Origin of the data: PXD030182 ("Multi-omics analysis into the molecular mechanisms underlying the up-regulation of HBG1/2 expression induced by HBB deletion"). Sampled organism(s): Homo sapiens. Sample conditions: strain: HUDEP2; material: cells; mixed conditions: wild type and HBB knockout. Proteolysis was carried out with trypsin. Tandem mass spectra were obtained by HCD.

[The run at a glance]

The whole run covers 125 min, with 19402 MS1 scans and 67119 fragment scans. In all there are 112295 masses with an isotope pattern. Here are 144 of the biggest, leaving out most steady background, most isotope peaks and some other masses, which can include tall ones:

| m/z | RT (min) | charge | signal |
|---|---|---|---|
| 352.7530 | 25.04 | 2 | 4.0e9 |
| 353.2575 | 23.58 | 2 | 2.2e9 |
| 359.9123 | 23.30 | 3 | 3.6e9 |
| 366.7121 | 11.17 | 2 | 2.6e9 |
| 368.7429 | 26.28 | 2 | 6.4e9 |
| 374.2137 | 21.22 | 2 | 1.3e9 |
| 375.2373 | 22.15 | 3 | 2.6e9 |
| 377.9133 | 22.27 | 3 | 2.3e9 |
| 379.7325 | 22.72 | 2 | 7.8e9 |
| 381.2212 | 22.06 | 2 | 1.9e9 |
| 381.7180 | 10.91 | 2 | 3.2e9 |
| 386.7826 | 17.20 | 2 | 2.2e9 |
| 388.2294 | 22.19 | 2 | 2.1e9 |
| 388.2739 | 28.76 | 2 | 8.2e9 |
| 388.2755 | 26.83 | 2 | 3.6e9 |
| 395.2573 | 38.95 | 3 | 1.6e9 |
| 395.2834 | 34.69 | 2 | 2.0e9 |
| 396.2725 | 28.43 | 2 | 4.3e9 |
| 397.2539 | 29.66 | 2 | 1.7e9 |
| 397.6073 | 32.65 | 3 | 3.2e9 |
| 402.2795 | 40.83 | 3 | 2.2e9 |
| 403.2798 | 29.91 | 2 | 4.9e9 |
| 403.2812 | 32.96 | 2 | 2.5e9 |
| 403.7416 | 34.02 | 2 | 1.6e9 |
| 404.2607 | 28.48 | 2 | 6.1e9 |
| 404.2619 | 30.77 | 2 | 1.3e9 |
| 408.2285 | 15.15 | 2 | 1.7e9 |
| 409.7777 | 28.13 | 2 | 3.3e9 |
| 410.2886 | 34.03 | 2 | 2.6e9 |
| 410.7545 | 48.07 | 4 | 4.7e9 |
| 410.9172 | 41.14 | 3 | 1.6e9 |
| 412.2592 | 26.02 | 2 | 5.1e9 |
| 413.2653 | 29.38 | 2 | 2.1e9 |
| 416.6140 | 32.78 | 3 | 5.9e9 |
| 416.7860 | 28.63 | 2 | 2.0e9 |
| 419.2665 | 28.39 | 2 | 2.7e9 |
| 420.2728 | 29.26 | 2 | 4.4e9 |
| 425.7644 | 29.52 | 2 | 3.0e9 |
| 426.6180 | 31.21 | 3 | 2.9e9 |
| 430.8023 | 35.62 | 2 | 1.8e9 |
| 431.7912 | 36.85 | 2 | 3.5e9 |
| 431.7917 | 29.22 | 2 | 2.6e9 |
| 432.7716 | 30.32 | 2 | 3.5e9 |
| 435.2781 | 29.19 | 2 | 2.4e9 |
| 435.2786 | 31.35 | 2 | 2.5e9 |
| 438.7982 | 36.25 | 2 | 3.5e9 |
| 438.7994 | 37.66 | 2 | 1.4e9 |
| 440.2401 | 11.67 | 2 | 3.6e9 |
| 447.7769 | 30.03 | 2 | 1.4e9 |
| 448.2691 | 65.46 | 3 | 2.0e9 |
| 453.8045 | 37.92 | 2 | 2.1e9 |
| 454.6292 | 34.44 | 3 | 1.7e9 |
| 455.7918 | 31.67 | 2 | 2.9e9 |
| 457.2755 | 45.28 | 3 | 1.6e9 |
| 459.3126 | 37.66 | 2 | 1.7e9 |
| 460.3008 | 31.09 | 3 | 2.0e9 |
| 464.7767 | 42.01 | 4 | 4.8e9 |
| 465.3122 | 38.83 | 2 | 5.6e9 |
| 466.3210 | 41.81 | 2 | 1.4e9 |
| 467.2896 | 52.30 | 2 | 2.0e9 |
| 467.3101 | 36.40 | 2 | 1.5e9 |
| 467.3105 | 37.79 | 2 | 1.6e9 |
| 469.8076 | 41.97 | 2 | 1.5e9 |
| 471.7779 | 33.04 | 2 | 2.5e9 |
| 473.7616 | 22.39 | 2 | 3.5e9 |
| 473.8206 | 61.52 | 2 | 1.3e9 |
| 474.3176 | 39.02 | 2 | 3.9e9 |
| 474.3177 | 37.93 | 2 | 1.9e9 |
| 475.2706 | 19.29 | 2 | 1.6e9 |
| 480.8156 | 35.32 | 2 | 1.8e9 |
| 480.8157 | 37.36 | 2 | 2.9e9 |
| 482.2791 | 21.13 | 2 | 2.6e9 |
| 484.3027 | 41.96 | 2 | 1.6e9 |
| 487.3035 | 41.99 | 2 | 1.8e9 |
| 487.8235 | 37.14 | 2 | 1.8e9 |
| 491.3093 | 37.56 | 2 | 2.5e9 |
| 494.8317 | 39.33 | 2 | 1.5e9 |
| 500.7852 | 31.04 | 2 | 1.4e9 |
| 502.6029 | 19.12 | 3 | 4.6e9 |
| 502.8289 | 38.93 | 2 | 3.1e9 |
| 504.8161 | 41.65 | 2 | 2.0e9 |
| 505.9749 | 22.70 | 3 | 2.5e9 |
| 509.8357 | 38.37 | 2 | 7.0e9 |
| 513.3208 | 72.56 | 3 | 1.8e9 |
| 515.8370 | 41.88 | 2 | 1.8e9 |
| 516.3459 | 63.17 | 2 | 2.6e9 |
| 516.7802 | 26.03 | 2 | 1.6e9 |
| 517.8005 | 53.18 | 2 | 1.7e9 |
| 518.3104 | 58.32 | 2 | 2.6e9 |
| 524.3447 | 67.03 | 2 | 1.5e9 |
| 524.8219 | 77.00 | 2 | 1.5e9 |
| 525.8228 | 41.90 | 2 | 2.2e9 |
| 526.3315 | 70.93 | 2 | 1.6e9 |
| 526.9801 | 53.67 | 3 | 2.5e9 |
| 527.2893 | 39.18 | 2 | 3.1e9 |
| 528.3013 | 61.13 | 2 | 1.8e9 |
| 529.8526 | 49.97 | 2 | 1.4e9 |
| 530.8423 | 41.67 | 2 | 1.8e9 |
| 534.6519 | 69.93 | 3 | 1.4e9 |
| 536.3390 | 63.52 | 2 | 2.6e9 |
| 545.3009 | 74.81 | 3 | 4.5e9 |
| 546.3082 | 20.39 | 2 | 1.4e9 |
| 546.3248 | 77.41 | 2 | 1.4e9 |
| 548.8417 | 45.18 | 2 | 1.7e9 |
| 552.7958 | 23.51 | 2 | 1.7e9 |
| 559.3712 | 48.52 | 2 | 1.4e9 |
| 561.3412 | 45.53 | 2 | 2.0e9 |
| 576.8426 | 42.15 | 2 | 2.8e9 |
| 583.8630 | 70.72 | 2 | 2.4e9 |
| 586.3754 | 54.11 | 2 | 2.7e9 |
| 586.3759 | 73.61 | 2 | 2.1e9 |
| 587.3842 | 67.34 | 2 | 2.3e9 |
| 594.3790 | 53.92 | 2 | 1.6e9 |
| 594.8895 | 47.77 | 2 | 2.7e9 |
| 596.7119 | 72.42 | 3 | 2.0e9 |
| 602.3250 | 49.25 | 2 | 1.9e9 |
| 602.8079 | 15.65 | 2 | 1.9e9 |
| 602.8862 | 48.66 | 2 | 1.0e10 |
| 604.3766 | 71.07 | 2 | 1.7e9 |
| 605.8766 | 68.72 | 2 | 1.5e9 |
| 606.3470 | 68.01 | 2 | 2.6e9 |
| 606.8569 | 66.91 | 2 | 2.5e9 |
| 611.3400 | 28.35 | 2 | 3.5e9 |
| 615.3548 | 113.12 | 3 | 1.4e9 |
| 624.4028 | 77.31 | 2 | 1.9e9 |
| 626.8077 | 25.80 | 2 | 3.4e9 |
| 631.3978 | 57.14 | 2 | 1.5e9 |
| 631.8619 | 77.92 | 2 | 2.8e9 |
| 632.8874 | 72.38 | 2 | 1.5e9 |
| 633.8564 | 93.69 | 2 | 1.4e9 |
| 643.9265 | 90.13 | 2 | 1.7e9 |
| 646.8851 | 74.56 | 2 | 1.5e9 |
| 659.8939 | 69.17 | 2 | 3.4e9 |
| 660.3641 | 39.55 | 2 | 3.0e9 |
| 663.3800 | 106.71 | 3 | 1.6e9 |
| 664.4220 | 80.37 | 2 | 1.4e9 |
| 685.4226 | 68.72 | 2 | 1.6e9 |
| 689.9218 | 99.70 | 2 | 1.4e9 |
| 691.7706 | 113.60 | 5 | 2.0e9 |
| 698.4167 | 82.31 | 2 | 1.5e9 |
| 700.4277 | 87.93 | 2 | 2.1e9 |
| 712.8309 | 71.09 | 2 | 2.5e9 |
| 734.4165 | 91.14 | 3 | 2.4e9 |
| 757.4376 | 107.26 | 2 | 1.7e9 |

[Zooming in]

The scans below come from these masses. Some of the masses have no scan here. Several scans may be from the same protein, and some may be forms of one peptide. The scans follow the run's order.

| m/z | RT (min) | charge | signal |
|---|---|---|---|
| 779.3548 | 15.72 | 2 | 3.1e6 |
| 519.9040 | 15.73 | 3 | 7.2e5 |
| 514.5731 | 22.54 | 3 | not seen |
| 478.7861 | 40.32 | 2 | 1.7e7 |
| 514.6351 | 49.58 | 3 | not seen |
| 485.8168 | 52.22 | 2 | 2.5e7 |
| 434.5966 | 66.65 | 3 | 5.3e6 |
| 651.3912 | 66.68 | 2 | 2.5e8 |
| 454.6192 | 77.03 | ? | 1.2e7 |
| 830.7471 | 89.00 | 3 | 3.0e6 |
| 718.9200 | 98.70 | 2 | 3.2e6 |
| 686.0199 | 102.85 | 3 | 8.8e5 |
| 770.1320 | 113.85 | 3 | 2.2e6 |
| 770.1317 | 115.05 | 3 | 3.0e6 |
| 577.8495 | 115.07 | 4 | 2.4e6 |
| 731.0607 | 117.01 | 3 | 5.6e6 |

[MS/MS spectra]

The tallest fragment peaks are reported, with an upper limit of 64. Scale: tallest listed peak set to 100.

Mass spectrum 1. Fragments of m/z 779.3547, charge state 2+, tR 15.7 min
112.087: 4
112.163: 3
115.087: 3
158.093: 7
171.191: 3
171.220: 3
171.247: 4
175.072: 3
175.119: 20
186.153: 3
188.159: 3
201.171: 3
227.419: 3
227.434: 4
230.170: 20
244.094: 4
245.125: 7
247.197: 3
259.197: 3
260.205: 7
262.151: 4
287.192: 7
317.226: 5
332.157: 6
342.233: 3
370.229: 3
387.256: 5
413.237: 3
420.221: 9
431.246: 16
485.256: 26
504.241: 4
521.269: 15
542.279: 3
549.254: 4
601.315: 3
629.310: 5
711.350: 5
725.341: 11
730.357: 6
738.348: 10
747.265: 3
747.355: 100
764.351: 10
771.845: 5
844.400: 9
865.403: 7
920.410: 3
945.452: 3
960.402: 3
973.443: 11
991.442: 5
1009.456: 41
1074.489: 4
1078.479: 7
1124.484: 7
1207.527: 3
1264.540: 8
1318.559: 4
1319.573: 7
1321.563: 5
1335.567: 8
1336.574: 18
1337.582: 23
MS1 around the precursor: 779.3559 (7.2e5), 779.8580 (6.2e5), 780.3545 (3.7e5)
Assigned peaks: 175.119 (y1), 262.151 (y2), 420.221 (y4), 521.269 (y5), 764.351 (y7), 865.403 (y8), 1009.456 (y10), 1124.484 (y11), 287.192 (b1), 549.254 (b3), 158.093 (y1-NH3), 245.125 (y2-NH3), 332.157 (y3-NH3), 504.241 (y5-NH3), 991.442 (y10-H2O), 1207.527 (y12-CH4SO), 370.229 (b2-CH4SO), 485.256 (b3-CH4SO), 542.279 (b4-CH4SO), 629.310 (b5-CH4SO), 730.357 (b6-CH4SO), 844.400 (b7-CH4SO), 973.443 (b8-CH4SO), 1074.489 (b9-CH4SO), 259.197 (a1), 747.355 (precursor-CH4SO^2), 112.087 (immonium R-NH3), 230.170 (cleaved tag)
Best candidate: (tmt)-GM(ox)DGSTNETASSR
Probability: 99%

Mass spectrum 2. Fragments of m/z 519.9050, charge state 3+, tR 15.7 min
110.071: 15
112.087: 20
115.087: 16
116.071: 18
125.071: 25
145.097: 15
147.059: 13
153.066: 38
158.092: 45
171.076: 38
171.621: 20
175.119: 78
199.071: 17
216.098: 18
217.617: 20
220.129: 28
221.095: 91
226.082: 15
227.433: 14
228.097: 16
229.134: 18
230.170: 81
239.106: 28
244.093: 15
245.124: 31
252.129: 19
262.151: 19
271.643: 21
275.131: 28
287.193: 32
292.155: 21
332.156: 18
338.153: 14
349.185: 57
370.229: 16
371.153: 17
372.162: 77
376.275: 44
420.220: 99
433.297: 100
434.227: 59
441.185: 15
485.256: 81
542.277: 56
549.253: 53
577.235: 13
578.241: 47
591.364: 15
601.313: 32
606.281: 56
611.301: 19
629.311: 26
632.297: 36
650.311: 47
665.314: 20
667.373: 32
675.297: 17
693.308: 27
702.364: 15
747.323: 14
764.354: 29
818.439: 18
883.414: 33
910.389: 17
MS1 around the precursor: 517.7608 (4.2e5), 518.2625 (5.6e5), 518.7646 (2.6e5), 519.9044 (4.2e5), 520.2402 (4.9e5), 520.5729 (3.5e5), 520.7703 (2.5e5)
Same neutral mass as scan 1, in a different charge state and at about the same time. Recurring here: scan 1's b1, b3, y1, y2, y4 and y7.
Assigned peaks: 175.119 (y1), 262.151 (y2), 349.185 (y3), 420.220 (y4), 650.311 (y6), 764.354 (y7), 287.193 (b1), 434.227 (b2), 549.253 (b3), 606.281 (b4), 693.308 (b5), 158.092 (y1-NH3), 245.124 (y2-NH3), 332.156 (y3-NH3), 632.297 (y6-H2O), 747.323 (y7-NH3), 370.229 (b2-CH4SO), 485.256 (b3-CH4SO), 542.277 (b4-CH4SO), 629.311 (b5-CH4SO), 675.297 (b5-H2O), 665.314 (a5), 112.087 (immonium R-NH3), 230.170 (cleaved tag)
Best candidate: (tmt)-GM(ox)DGSTNETASSR
Probability: 99%

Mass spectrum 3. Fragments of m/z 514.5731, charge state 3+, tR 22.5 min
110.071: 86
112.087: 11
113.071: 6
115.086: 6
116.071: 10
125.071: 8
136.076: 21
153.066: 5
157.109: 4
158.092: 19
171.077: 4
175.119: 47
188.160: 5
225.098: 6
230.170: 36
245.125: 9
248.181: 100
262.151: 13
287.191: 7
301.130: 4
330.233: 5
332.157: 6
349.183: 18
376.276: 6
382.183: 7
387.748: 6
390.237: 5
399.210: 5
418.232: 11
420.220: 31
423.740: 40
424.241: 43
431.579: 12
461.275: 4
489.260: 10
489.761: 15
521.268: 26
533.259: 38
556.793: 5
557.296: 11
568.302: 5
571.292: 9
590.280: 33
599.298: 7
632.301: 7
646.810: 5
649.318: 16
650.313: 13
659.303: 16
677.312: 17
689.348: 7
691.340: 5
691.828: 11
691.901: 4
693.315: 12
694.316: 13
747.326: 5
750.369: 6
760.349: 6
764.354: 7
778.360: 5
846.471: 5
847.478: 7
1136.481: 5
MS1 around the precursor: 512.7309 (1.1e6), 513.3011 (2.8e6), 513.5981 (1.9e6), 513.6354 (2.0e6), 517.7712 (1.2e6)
Relative to scan 2, this peptide measures about 16.00 Da lighter. Recurring here: that scan's b1, y1, y2, y3, y4, y6 and y7. Shifted by that mass: scan 2's b2 to 418.232, b3 to 533.259, b4 to 590.280, b5 to 677.312.
Assigned peaks: 175.119 (y1), 262.151 (y2), 349.183 (y3), 420.220 (y4), 521.268 (y5), 650.313 (y6), 764.354 (y7), 287.191 (b1), 418.232 (b2), 533.259 (b3), 590.280 (b4), 677.312 (b5), 778.360 (b6), 157.109 (y1-H2O), 158.092 (y1-NH3), 245.125 (y2-NH3), 332.157 (y3-NH3), 632.301 (y6-H2O), 747.326 (y7-NH3), 659.303 (b5-H2O), 760.349 (b6-H2O), 390.237 (a2), 649.318 (a5), 750.369 (a6), 112.087 (immonium R-NH3), 230.170 (cleaved tag)
Best candidate: (tmt)-GMDGSTNETASSR
Probability: 99%

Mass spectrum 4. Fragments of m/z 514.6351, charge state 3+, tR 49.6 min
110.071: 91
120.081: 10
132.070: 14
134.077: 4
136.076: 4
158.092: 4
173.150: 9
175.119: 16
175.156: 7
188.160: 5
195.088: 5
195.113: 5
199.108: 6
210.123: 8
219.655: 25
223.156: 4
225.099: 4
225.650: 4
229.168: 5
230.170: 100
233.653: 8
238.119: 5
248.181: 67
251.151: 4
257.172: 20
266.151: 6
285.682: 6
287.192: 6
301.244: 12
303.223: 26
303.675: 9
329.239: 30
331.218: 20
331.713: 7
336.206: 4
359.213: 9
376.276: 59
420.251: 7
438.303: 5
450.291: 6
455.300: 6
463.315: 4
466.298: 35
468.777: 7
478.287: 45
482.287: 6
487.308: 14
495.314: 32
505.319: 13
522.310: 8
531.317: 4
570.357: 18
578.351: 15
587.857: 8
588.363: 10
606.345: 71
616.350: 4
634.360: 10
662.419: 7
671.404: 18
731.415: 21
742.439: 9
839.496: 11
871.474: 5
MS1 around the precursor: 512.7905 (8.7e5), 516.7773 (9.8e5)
Assigned peaks: 376.276 (y1), 257.172 (y2^2), 570.357 (y3), 285.682 (y3^2), 671.404 (y4), 336.206 (y4^2), 742.439 (y5), 839.496 (y6), 420.251 (y6^2), 468.777 (y7^2), 331.218 (b1), 478.287 (b2), 606.345 (b3), 303.223 (a1), 450.291 (a2), 578.351 (a3), 195.088 (internal GH), 195.113 (internal PP), 266.151 (internal PPA), 110.071 (immonium H), 120.081 (immonium F), 230.170 (cleaved tag)
Best candidate: (tmt)-TFQPPATGHK(tmt)
Probability: 99%

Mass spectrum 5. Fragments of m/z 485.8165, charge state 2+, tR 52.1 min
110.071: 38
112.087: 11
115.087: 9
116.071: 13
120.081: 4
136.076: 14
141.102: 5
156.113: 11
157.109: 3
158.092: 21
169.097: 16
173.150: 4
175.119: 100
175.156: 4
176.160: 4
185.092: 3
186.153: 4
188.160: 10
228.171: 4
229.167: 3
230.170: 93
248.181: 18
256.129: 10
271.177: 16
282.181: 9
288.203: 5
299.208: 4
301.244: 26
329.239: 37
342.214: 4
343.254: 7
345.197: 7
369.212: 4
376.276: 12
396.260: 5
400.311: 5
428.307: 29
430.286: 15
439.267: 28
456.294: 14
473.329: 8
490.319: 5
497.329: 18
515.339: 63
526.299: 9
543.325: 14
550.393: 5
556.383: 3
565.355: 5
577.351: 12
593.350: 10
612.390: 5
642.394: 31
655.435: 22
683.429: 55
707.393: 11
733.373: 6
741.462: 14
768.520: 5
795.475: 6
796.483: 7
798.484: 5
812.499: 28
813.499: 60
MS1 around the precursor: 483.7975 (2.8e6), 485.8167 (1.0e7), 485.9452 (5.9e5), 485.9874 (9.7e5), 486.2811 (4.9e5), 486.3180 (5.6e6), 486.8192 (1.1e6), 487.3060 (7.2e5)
Assigned peaks: 175.119 (y1), 288.203 (y2), 456.294 (y4), 543.325 (y5), 642.394 (y6), 329.239 (b1), 428.307 (b2), 515.339 (b3), 612.390 (b4), 683.429 (b5), 157.109 (y1-H2O), 158.092 (y1-NH3), 271.177 (y2-NH3), 342.214 (y3-NH3), 439.267 (y4-NH3), 526.299 (y5-NH3), 497.329 (b3-H2O), 301.244 (a1), 400.311 (a2), 655.435 (a5), 141.102 (internal PA-CO), 169.097 (internal PA), 185.092 (internal SP), 256.129 (internal SPA), 282.181 (internal PAL), 369.212 (internal SPAL), 112.087 (immonium R-NH3), 230.170 (cleaved tag)
Best candidate: (tmt)-VVSPALR
Probability: 99%

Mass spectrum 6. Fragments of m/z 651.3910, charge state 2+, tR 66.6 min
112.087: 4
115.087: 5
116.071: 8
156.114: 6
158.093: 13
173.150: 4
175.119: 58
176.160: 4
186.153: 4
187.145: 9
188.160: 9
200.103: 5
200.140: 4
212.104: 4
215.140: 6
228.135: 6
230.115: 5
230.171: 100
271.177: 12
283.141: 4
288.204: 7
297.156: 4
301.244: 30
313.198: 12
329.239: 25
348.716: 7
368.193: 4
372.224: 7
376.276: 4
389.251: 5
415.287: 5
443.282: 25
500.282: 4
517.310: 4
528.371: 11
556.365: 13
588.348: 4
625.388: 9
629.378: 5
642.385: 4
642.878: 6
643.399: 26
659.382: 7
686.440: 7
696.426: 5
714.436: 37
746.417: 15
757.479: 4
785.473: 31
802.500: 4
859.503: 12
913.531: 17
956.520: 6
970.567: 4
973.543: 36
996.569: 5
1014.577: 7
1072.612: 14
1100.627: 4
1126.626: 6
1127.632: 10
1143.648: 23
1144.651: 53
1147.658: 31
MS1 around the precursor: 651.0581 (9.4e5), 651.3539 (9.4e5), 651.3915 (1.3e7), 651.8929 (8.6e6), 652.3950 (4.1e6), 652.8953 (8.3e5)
Assigned peaks: 175.119 (y1), 288.204 (y2), 389.251 (y3), 517.310 (y4), 588.348 (y5), 659.382 (y6), 746.417 (y7), 859.503 (y8), 973.543 (y9), 329.239 (b1), 443.282 (b2), 556.365 (b3), 643.399 (b4), 714.436 (b5), 785.473 (b6), 913.531 (b7), 1014.577 (b8), 158.093 (y1-NH3), 271.177 (y2-NH3), 372.224 (y3-NH3), 500.282 (y4-NH3), 956.520 (y9-NH3), 625.388 (b4-H2O), 696.426 (b5-H2O), 996.569 (b8-H2O), 301.244 (a1), 415.287 (a2), 528.371 (a3), 686.440 (a5), 757.479 (a6), 642.385 (precursor-H2O^2), 642.878 (precursor-NH3^2), 187.145 (internal TL-CO), 200.103 (internal AQ), 200.140 (internal NL-CO), 212.104 (internal QT-H2O), 215.140 (internal TL), 228.135 (internal NL), 230.115 (internal QT), 112.087 (immonium R-NH3), 230.171 (cleaved tag)
Best candidate: (tmt)-VNLSAAQTLR
Probability: 99%

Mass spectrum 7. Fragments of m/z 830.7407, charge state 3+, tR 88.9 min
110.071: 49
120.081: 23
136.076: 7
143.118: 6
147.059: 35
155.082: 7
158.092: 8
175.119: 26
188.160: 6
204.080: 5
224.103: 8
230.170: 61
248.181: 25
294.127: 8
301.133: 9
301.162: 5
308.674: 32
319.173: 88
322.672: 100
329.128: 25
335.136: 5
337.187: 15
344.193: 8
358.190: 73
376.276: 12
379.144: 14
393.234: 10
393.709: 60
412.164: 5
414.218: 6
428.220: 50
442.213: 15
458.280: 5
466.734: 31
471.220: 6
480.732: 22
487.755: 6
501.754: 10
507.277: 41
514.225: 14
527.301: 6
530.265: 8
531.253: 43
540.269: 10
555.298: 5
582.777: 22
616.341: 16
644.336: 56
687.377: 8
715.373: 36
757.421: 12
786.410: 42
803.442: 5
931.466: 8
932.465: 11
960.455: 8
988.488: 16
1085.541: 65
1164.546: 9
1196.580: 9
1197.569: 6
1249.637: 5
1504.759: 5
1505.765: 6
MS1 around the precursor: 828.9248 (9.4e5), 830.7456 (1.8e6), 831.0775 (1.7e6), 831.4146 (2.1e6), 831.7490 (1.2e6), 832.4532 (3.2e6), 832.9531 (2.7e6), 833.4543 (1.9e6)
Assigned peaks: 175.119 (y1), 319.173 (y3), 531.253 (y5), 757.421 (y7), 931.466 (y8), 988.488 (y9), 1085.541 (y10), 393.234 (b1), 507.277 (b2), 644.336 (b3), 322.672 (b3^2), 715.373 (b4), 358.190 (b4^2), 786.410 (b5), 393.709 (b5^2), 960.455 (b6), 480.732 (b6^2), 1164.546 (b8), 582.777 (b8^2), 158.092 (y1-NH3), 301.162 (y3-H2O), 514.225 (y5-NH3), 1196.580 (y11-NH3), 616.341 (a3), 687.377 (a4), 932.465 (a6), 155.082 (internal PG), 329.128 (internal PGC[+71.0371]), 379.144 (internal C[+71.0371]FG), 442.213 (internal PGC[+71.0371]L), 555.298 (internal PGC[+71.0371]LL), 110.071 (immonium H), 120.081 (immonium F), 136.076 (immonium Y), 230.170 (cleaved tag)
Best candidate: [+229.1629]-YNHAAC[+71.0371]FGLQPGC[+71.0371]LLPDGSR
Probability: 90%

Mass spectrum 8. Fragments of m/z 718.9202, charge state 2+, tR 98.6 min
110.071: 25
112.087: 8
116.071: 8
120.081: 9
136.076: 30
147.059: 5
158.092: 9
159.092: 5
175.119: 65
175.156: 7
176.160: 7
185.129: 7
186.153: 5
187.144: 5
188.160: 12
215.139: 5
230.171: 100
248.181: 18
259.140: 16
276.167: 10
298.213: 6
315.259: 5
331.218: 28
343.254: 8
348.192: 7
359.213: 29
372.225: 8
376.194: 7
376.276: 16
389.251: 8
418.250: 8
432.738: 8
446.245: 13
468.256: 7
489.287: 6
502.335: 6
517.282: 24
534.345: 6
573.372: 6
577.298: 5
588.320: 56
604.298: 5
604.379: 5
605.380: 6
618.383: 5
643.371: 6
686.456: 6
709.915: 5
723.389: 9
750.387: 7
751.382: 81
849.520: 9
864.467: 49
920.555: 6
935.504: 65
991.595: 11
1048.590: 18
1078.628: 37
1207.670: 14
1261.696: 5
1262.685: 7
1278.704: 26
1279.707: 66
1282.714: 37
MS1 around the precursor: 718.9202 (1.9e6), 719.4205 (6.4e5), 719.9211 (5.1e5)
Assigned peaks: 175.119 (y1), 276.167 (y2), 389.251 (y3), 502.335 (y4), 573.372 (y5), 686.456 (y6), 849.520 (y7), 920.555 (y8), 991.595 (y9), 1078.628 (y10), 359.213 (b1), 446.245 (b2), 517.282 (b3), 588.320 (b4), 751.382 (b5), 864.467 (b6), 935.504 (b7), 1048.590 (b8), 158.092 (y1-NH3), 259.140 (y2-NH3), 372.225 (y3-NH3), 331.218 (a1), 418.250 (a2), 489.287 (a3), 723.389 (a5), 709.915 (precursor-H2O^2), 185.129 (internal LA), 187.144 (internal LT-CO), 215.139 (internal LT), 298.213 (internal LAL), 348.192 (internal AYL), 112.087 (immonium R-NH3), 136.076 (immonium Y), 230.171 (cleaved tag)
Best candidate: (tmt)-ESAAYLALLTR
Probability: 99%

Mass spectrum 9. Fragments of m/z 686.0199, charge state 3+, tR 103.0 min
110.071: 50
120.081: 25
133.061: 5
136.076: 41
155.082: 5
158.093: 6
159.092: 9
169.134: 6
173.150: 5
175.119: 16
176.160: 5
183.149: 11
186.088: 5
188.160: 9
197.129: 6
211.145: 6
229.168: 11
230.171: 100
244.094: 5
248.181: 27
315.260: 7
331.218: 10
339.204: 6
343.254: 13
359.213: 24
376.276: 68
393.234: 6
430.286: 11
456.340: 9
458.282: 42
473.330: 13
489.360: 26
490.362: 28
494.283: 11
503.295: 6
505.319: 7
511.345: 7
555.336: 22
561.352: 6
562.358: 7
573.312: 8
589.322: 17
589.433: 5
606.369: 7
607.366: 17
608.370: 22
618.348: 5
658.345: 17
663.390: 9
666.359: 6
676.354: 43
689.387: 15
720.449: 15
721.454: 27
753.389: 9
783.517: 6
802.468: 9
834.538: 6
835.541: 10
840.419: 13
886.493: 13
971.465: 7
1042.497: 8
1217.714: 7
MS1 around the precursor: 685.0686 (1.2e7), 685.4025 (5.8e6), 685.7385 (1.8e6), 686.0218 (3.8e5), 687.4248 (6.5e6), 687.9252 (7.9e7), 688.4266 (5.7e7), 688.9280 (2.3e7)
Assigned peaks: 175.119 (y1), 503.295 (y5), 666.359 (y6), 753.389 (y7), 840.419 (y8), 971.465 (y9), 1042.497 (y10), 359.213 (b1), 458.282 (b2), 589.322 (b3), 676.354 (b4), 886.493 (b6), 158.093 (y1-NH3), 658.345 (b4-H2O), 331.218 (a1), 430.286 (a2), 339.204 (internal PLQ), 136.076 (immonium Y), 230.171 (cleaved tag)
Best candidate: (tmt)-EVMSPLQAMSSYTVAGR
Probability: 99%

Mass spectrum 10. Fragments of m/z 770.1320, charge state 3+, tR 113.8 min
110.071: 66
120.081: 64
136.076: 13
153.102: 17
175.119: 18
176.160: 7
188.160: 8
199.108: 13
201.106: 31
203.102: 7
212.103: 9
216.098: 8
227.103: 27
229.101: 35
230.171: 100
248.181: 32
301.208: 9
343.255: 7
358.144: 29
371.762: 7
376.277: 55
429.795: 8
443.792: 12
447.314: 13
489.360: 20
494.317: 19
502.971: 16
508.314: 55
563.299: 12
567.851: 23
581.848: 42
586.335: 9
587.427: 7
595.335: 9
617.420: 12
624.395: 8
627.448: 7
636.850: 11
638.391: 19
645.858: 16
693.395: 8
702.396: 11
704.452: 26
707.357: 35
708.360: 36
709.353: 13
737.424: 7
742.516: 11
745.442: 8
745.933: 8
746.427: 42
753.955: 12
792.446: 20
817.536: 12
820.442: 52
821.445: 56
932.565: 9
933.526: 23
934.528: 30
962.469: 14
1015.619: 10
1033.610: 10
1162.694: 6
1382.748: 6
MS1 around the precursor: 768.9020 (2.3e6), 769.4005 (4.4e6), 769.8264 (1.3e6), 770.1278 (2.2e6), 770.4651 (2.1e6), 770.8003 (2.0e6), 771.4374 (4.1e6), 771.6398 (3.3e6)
Assigned peaks: 376.277 (y1), 489.360 (y2), 617.420 (y3), 704.452 (y4), 817.536 (y5), 932.565 (y6), 1033.610 (y7), 587.427 (b1), 443.792 (b4^2), 1015.619 (b5), 508.314 (b5^2), 1162.694 (b6), 581.848 (b6^2), 638.391 (b7^2), 746.427 (b9^2), 737.424 (b9-H2O^2), 120.081 (immonium F), 230.171 (cleaved tag)
Best candidate: (tmt)-K(tmt)IGEEFLTDLSQLK(tmt)
Probability: 99%

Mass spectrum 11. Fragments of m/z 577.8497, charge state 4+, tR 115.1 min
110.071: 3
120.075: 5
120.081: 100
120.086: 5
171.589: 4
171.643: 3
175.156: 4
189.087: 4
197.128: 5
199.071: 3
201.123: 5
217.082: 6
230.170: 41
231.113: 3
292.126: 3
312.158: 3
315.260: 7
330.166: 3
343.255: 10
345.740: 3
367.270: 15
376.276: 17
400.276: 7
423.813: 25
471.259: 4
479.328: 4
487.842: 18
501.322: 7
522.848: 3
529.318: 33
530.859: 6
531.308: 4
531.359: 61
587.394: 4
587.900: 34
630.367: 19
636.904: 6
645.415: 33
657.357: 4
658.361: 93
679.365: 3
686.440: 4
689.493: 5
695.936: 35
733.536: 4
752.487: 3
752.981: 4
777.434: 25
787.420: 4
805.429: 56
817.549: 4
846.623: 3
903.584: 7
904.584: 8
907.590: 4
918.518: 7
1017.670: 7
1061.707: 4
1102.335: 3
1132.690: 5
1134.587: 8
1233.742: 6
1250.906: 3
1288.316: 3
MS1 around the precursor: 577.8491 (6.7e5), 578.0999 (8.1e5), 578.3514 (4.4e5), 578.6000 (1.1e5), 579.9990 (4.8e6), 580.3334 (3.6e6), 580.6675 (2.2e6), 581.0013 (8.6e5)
Assigned peaks: 376.276 (y1), 733.536 (y2), 367.270 (y2^2), 846.623 (y3), 423.813 (y3^2), 487.842 (y4^2), 1061.707 (y5), 531.359 (y5^2), 587.900 (y6^2), 645.415 (y7^2), 695.936 (y8^2), 752.487 (y9^2), 343.255 (b1), 400.276 (b2), 529.318 (b3), 658.361 (b4), 805.429 (b5), 918.518 (b6), 1134.587 (b8), 479.328 (y4-NH3^2), 522.848 (y5-NH3^2), 636.904 (y7-NH3^2), 787.420 (b5-H2O), 315.260 (a1), 501.322 (a3), 630.367 (a4), 777.434 (a5), 189.087 (internal TD-CO), 199.071 (internal TD-H2O), 201.123 (internal LS), 217.082 (internal TD), 312.158 (internal LTD-H2O), 330.166 (internal LTD), 686.440 (internal SQLK(tmt)), 120.081 (immonium F), 230.170 (cleaved tag)
Best candidate: (tmt)-IGEEFLTDLSQLK(tmt)K(tmt)
Probability: 99%

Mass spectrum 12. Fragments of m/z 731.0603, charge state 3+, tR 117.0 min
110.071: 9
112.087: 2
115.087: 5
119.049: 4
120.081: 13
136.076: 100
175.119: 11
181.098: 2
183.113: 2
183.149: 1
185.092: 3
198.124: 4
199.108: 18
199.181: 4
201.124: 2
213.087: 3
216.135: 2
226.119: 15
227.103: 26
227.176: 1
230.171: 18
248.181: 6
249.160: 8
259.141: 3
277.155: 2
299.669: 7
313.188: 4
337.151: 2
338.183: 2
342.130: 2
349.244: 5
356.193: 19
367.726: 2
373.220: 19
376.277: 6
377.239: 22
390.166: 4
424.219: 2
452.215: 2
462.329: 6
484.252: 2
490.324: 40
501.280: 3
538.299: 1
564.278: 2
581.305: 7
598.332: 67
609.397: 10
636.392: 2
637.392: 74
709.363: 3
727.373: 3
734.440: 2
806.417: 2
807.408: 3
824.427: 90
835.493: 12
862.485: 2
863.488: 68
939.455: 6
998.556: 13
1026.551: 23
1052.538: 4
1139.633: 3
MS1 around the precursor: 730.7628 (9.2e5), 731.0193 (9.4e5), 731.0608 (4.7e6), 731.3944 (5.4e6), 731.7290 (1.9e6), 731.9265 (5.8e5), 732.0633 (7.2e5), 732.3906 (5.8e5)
Assigned peaks: 175.119 (y1), 373.220 (y3), 501.280 (y4), 598.332 (y5), 299.669 (y5^2), 727.373 (y6), 824.427 (y7), 939.455 (y8), 1052.538 (y9), 377.239 (b1), 490.324 (b2), 637.392 (b3), 734.440 (b4), 863.488 (b5), 1026.551 (b6), 1139.633 (b7), 259.141 (y2-NH3), 356.193 (y3-NH3), 484.252 (y4-NH3), 581.305 (y5-NH3), 709.363 (y6-H2O), 806.417 (y7-H2O), 807.408 (y7-NH3), 349.244 (a1), 462.329 (a2), 609.397 (a3), 835.493 (a5), 998.556 (a6), 181.098 (internal PT-H2O), 185.092 (internal DP-CO), 198.124 (internal PQ-CO), 199.108 (internal PT), 199.181 (internal IL-CO), 213.087 (internal DP), 226.119 (internal PQ), 227.103 (internal PE), 227.176 (internal IL), 249.160 (internal YI-CO), 277.155 (internal YI), 342.130 (internal DPE), 390.166 (internal PEY), 424.219 (internal PQPT), 452.215 (internal PEPQ), 112.087 (immonium R-NH3), 120.081 (immonium F), 136.076 (immonium Y), 230.171 (cleaved tag)
Best candidate: (tmt)-FLFPEYILDPEPQPTR
Probability: 99%

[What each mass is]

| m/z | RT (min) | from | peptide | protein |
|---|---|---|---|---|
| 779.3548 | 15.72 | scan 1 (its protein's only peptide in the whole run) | (tmt)-GM(ox)DGSTNETASSR | RRP15 (rests on one peptide) |
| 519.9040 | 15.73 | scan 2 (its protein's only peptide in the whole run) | (tmt)-GM(ox)DGSTNETASSR | RRP15 (rests on one peptide) |
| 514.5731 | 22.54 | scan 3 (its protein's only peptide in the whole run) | (tmt)-GMDGSTNETASSR | RRP15 (rests on one peptide) |
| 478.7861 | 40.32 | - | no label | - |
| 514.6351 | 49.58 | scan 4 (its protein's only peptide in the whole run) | (tmt)-TFQPPATGHK(tmt) | GSDMD (rests on one peptide) |
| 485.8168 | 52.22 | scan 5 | (tmt)-VVSPALR | KPNA1 (or a close relative) |
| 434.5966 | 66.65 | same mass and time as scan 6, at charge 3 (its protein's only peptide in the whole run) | (tmt)-VNLSAAQTLR | PDCD10 (rests on one peptide) |
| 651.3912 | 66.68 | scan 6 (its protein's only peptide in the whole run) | (tmt)-VNLSAAQTLR | PDCD10 (rests on one peptide) |
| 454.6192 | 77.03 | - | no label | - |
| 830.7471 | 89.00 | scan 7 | [+229.1629]-YNHAAC[+71.0371]FGLQPGC[+71.0371]LLPDGSR | NLN |
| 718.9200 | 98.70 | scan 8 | (tmt)-ESAAYLALLTR | MUS81 |
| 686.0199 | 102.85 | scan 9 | (tmt)-EVMSPLQAMSSYTVAGR | NLN |
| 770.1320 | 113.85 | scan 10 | (tmt)-K(tmt)IGEEFLTDLSQLK(tmt) | PYGB |
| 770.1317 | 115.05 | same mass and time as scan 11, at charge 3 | (tmt)-IGEEFLTDLSQLK(tmt)K(tmt) | PYGB |
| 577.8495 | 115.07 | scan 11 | (tmt)-IGEEFLTDLSQLK(tmt)K(tmt) | PYGB |
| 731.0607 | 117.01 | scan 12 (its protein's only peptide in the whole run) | (tmt)-FLFPEYILDPEPQPTR | NOA1 (rests on one peptide) |

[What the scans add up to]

- Scans 7 and 9: 2 peptides of Neurolysin, mitochondrial (NLN, Q9BYT8). These scans cover residues 29-45 and 446-465 of its 704 residues.
- Scans 10 and 11: 2 peptides of Glycogen phosphorylase, brain form (PYGB, P11216). These scans cover residues 507-521 of its 843 residues.